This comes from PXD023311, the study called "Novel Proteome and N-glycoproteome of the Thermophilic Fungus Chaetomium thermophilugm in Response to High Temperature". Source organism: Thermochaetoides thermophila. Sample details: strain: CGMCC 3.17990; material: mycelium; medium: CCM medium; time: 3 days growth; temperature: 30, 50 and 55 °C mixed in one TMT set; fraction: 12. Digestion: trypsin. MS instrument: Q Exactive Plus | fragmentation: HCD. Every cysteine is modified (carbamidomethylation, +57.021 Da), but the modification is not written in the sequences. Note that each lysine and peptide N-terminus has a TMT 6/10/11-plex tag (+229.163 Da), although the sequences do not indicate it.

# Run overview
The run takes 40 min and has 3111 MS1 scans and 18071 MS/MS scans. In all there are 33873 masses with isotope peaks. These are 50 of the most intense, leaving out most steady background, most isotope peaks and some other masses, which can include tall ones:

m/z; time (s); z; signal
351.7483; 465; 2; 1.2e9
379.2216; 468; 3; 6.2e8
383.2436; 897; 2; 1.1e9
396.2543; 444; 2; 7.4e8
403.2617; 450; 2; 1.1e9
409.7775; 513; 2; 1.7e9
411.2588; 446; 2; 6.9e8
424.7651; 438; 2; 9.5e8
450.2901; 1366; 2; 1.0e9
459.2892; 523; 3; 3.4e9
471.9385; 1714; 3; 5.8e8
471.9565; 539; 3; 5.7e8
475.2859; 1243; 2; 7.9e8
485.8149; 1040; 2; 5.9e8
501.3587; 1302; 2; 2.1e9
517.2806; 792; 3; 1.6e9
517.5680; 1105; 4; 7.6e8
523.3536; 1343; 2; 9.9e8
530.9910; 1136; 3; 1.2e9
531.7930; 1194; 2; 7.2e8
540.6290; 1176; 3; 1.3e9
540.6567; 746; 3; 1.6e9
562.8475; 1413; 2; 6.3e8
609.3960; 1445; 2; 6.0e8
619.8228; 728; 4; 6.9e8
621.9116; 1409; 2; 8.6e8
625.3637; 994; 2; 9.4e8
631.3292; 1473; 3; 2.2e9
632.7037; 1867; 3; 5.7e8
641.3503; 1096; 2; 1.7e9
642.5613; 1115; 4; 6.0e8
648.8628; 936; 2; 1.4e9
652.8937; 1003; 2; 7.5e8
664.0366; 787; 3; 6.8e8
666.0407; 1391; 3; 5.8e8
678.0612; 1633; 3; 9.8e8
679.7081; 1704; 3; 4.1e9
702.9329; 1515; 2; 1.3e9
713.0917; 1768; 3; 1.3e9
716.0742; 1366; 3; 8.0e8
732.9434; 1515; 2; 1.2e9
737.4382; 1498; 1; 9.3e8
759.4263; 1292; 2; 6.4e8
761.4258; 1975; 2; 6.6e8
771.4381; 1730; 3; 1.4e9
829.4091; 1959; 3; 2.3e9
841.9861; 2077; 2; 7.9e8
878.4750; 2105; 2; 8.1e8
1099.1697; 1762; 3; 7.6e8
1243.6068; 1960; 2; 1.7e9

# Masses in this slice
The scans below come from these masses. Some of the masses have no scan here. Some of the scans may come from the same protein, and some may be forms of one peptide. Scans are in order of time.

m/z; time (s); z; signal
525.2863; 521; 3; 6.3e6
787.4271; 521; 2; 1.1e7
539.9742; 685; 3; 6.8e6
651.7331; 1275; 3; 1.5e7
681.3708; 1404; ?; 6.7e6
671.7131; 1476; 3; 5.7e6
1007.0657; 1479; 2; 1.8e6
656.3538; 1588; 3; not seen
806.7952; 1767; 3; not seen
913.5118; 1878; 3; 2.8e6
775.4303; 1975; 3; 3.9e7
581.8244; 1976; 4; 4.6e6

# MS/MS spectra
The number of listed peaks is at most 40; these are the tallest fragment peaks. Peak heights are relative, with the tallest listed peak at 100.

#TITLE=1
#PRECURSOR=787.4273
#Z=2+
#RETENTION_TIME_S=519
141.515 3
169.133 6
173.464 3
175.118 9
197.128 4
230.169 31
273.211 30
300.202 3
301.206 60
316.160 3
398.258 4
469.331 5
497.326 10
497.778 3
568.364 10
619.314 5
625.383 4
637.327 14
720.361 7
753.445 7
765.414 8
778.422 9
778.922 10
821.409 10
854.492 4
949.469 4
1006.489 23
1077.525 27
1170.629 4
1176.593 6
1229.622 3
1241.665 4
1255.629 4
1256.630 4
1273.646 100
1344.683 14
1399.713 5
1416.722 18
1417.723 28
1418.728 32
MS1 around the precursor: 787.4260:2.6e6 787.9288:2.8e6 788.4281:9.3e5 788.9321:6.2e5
First choice: APVAGQTTGSAASAR
Certainty: very high
Peak labels: y(14) (1273.646), b(1) (301.206), whole tag (230.169), a(1) (273.211), y(12) (1077.525), y(11) (1006.489), y(14)++ (637.327), y(9) (821.409), b(3) (497.326), prec-H2O++ isotope (778.922), b(4) (568.364), y(1) (175.118), prec-H2O++ (778.422), b(6) (753.445), y(8) (720.361), int. PV-CO (169.133), y(13) (1176.593), y(7) (619.314), a(3) (469.331), b(2) (398.258), y(14)-NH3 (1256.630), int. PV (197.128), y(10) (949.469), b(12) (1241.665), b(7) (854.492), b(5) (625.383), b(11) (1170.629), y(14)-H2O (1255.629), y(3)-NH3 (316.160)

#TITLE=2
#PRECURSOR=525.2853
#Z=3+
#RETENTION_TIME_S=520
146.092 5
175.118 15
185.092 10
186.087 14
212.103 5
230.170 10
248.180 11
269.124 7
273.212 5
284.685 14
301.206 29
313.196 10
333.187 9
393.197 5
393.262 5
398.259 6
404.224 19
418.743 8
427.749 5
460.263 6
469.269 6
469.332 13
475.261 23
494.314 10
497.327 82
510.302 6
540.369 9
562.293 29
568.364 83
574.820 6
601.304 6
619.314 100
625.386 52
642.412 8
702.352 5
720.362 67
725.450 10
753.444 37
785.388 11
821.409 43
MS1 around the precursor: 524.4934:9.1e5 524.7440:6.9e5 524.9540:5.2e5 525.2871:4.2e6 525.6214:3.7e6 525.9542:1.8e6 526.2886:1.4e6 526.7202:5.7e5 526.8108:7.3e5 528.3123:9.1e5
Same neutral mass as scan 1, in a different charge state and at about the same time. Recurring here: that scan's b(3), b(4), b(5), b(6), y(1), y(7), y(8) and y(9).
First choice: APVAGQTTGSAASAR
Certainty: very high
Peak labels: y(7) (619.314), b(4) (568.364), b(3) (497.327), y(8) (720.362), b(5) (625.386), y(9) (821.409), b(6) (753.444), y(6) (562.293), b(1) (301.206), y(5) (475.261), y(4) (404.224), y(1) (175.118), int. GQ (186.087), a(3) (469.332), a(6) (725.450), whole tag (230.170), y(3) (333.187), a(4) (540.369), b(2) (398.259), y(7)-H2O (601.304), a(1) (273.212), y(8)-H2O (702.352)

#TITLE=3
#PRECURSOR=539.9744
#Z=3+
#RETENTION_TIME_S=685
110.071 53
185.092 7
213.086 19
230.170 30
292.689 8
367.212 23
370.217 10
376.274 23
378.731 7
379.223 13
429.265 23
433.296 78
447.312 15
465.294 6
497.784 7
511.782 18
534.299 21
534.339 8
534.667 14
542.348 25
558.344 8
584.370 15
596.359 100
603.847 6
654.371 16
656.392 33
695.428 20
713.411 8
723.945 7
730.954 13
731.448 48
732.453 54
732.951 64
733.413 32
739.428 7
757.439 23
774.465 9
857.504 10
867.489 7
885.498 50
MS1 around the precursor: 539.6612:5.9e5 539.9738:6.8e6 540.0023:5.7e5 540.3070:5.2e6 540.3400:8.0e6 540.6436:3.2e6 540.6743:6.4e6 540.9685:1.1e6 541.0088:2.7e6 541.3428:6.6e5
First choice: AQINTQHYGK
Certainty: very high
Peak labels: y(3) (596.359), y(2) (433.296), imm H (110.071), b(6) (885.498), b(4) (656.392), y(4) (733.413), whole tag (230.170), b(3) (542.348), y(4)++ (367.212), y(1) (376.274), b(5) (757.439), b(2) (429.265), prec-NH3+++ (534.299), b(7)++ (511.782), a(6) (857.504), b(6)-H2O (867.489), b(5)-H2O (739.428)

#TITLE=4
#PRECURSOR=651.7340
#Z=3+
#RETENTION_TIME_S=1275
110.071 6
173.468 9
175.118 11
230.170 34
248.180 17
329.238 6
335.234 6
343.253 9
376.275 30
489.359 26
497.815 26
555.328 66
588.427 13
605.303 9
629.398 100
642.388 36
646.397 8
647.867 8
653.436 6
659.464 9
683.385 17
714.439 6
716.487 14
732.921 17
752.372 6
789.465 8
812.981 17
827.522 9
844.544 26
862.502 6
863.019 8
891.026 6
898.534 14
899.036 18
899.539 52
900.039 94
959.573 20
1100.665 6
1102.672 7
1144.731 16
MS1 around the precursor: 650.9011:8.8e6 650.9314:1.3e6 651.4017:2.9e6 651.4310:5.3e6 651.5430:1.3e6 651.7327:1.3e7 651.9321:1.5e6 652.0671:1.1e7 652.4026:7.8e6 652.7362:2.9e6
First choice: VALRPLDDQGAVIK
Certainty: very high
Peak labels: b(8)++ (555.328), whole tag (230.170), y(1) (376.275), y(6) (844.544), b(7)++ (497.815), y(2) (489.359), y(7) (959.573), b(11)++ (683.385), b(12)++ (732.921), y(13)++ (812.981), y(5) (716.487), y(3) (588.427), y(4) (659.464), y(6)-NH3 (827.522), b(10)++ (647.867), b(13)++ (789.465), b(4)++ (335.234), b(1) (329.238)

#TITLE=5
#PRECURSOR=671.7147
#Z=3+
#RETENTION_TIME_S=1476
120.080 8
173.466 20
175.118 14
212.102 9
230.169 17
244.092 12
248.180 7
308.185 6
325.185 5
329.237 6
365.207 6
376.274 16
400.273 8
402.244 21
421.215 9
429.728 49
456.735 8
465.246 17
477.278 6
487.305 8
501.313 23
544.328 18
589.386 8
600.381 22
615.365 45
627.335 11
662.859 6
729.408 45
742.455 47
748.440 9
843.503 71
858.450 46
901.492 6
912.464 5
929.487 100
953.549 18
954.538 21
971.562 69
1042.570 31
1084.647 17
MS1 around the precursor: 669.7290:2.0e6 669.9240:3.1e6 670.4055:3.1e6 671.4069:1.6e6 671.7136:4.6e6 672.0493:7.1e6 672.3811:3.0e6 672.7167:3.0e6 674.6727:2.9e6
First choice: VASGANEAIQTAAVVGAVR
Certainty: very high
Peak labels: b(8) (929.487), y(9) (843.503), y(10) (971.562), y(8) (742.455), b(7) (858.450), b(5) (615.365), b(6) (729.408), b(9) (1042.570), y(5) (501.313), y(6) (600.381), y(4) (402.244), y(10)-NH3 (954.538), y(10)-H2O (953.549), b(4) (544.328), whole tag (230.169), y(11) (1084.647), y(1) (175.118), int. NE (244.092), b(2) (400.273), b(3) (487.305), a(8) (901.492), y(10)-H2O++ (477.278), b(1) (329.237), b(8)-NH3 (912.464)

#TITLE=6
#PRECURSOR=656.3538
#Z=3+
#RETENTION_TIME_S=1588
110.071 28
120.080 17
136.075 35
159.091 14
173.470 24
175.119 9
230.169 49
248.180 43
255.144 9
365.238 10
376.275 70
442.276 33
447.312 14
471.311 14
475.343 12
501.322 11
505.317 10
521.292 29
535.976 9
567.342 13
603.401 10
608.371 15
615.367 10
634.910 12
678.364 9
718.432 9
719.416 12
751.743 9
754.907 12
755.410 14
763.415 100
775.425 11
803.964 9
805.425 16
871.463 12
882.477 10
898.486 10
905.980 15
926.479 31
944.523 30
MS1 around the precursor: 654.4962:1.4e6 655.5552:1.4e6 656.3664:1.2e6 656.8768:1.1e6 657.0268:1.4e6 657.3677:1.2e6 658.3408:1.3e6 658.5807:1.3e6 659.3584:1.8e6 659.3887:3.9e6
First choice: ASLFDYPPEDQVK
Certainty: very high
Peak labels: b(5) (763.415), y(1) (376.275), whole tag (230.169), imm Y (136.075), b(6) (926.479), y(6) (944.523), y(7)++ (521.292), imm F (120.080), y(2) (475.343), b(3) (501.322), y(3) (603.401), a(6) (898.486), y(4) (718.432)

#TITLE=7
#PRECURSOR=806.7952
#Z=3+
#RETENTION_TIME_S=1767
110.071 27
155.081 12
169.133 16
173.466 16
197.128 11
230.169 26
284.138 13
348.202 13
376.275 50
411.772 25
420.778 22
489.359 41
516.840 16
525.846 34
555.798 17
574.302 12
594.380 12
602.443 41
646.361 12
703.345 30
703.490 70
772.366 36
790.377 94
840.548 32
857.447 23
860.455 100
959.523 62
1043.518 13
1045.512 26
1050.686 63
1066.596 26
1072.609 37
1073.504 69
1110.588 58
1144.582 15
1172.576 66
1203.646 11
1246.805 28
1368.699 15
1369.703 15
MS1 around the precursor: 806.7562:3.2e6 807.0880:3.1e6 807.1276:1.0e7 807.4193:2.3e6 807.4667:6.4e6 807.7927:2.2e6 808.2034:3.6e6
First choice: SQEESPWVPVPLHTLIK
Certainty: very high
Peak labels: b(5) (790.377), y(4) (703.490), b(7) (1073.504), b(8) (1172.576), y(7) (1050.686), y(1) (376.275), y(2) (489.359), y(3) (602.443), b(5)-H2O (772.366), y(7)++ (525.846), y(5) (840.548), b(4) (703.345), y(9) (1246.805), imm H (110.071), a(7) (1045.512), whole tag (230.169), y(5)-H2O++ (411.772), y(5)++ (420.778), y(7)-H2O++ (516.840), int. VP-CO (169.133), b(10) isotope (1369.703), a(8) (1144.582), b(10) (1368.699), int. PW (284.138), int. PLH (348.202), b(3) (574.302), int. VP (197.128)

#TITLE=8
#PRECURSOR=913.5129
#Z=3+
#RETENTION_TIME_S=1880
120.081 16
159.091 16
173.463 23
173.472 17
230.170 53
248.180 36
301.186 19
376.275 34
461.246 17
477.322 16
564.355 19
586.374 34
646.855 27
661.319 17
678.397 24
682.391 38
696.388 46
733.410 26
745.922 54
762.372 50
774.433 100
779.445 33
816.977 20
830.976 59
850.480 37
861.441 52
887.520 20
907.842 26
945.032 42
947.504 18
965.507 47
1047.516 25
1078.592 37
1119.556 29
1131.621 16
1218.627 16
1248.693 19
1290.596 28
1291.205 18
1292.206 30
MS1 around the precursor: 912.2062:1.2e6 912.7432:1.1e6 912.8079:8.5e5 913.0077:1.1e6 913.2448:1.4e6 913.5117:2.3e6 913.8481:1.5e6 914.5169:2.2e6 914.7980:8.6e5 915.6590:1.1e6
First choice: WFKEEGGVVGILDATNSTK
Certainty: very high
Peak labels: b(10)++ (774.433), b(11)++ (830.976), b(9)++ (745.922), whole tag (230.170), y(7) (965.507), b(8)++ (696.388), b(13)++ (945.032), y(8) (1078.592), y(6) (850.480), y(1) (376.275), y(5) (779.445), b(7)++ (646.855), prec-NH3+++ (907.842), y(4) (678.397), b(12)++ (887.520), y(10) (1248.693), y(3) (564.355), y(7)-H2O (947.504), y(2) (477.322), imm F (120.081), imm W (159.091)

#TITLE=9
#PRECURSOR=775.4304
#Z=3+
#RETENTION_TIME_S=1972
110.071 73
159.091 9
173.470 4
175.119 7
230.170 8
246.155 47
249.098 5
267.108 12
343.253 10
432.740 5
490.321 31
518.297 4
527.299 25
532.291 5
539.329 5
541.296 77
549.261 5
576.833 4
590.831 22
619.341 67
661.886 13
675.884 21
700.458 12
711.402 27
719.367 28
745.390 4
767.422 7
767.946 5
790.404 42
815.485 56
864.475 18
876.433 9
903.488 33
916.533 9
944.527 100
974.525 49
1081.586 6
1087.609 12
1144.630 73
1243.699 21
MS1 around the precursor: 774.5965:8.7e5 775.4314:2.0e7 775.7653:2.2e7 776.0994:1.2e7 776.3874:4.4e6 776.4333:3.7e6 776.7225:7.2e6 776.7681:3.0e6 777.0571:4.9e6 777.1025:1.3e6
First choice: LFPIDEHVGIAIAGLTSDAR
Certainty: very high
Peak labels: b(6) (944.527), b(7)++ (541.296), imm H (110.071), y(12) (1144.630), b(9)++ (619.341), b(5) (815.485), y(10) (974.525), y(2) (246.155), y(8) (790.404), y(9) (903.488), b(2) (490.321), y(7) (719.367), b(11)++ (711.402), b(8)++ (590.831), b(10)++ (675.884), y(13) (1243.699), y(11) (1087.609), int. EH (267.108), b(4) (700.458), b(1) (343.253), a(6) (916.533), whole tag (230.170), y(1) (175.119), b(7) (1081.586), b(7)-H2O++ (532.291), y(5) (549.261), int. EH-H2O (249.098), b(12)++ (767.946)

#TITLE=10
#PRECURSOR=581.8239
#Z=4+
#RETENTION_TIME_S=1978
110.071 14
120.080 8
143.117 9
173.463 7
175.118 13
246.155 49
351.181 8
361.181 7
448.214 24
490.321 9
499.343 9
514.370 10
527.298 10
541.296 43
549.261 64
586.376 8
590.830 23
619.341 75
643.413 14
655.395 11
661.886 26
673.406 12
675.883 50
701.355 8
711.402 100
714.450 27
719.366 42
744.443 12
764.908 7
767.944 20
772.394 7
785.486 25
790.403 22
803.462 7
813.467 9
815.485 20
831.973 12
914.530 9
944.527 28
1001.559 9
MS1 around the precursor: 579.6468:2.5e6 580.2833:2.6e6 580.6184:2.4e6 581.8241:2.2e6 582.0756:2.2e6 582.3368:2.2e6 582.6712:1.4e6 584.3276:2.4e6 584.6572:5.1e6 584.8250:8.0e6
The same neutral mass as scan 9, at another charge and at about the same time. The peaks in common include that scan's b(10)++, b(11)++, b(12)++, y(1), y(2), y(5), y(7) and y(8).
First choice: LFPIDEHVGIAIAGLTSDAR
Certainty: very high
Peak labels: b(11)++ (711.402), b(9)++ (619.341), y(5) (549.261), b(10)++ (675.883), y(2) (246.155), b(7)++ (541.296), y(7) (719.366), b(6) (944.527), y(4) (448.214), b(8)++ (590.830), y(8) (790.403), b(5) (815.485), b(12)++ (767.944), imm H (110.071), y(1) (175.118), b(14)++ (831.973), b(2) (490.321), imm F (120.080), y(7)-H2O (701.355), y(7)-H2O++ (351.181), y(3) (361.181), y(8)-H2O (772.394), b(13)++ (803.462)
Another precursor seems to contribute: AVVSSASEAAELLLR (3+), giving b(3) (499.343), y(4) (514.370), b(4) (586.376), y(5) (643.413), b(5) (673.406), y(6) (714.450), b(6) (744.443), y(7) (785.486), y(8) (914.530), y(9) (1001.559)

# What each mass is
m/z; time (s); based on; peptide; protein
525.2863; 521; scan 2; APVAGQTTGSAASAR; 26S proteasome regulatory subunit RPN2 (G0S2R3)
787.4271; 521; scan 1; APVAGQTTGSAASAR; 26S proteasome regulatory subunit RPN2 (G0S2R3)
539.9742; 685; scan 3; AQINTQHYGK; Proteasome subunit alpha type (G0S7I0)
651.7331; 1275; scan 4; VALRPLDDQGAVIK; Fe2OG dioxygenase domain-containing protein (G0S9U3)
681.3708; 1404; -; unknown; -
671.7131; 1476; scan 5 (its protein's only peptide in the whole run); VASGANEAIQTAAVVGAVR; Replication factor C subunit 3 (G0RYV6) (rests on one peptide)
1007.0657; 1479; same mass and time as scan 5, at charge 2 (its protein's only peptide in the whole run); VASGANEAIQTAAVVGAVR; Replication factor C subunit 3 (G0RYV6) (rests on one peptide)
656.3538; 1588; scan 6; ASLFDYPPEDQVK; 26S proteasome regulatory subunit RPN2 (G0S2R3)
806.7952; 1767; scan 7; SQEESPWVPVPLHTLIK; fructose-2,6-bisphosphate 2-phosphatase (G0RYV0)
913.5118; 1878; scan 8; WFKEEGGVVGILDATNSTK; fructose-2,6-bisphosphate 2-phosphatase (G0RYV0)
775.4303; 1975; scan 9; LFPIDEHVGIAIAGLTSDAR; Proteasome subunit alpha type (G0S7I0)
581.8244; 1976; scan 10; LFPIDEHVGIAIAGLTSDAR; Proteasome subunit alpha type (G0S7I0)

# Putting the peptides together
- Scans 1, 2 and 6: 2 peptides of 26S proteasome regulatory subunit RPN2 (CTHT_0018170, G0S2R3, Chaetomium thermophilum). These scans cover residues 871-883 and 1079-1093 of its 1680 residues.
- Scans 3, 9 and 10: 2 peptides of Proteasome subunit alpha type (CTHT_0028210, G0S7I0, Chaetomium thermophilum). These scans cover residues 52-71 and 105-114 of its 251 residues.
- Scans 7 and 8: 2 peptides of fructose-2,6-bisphosphate 2-phosphatase (CTHT_0000660, G0RYV0, Chaetomium thermophilum). These scans cover residues 93-111 and 387-403 of its 444 residues.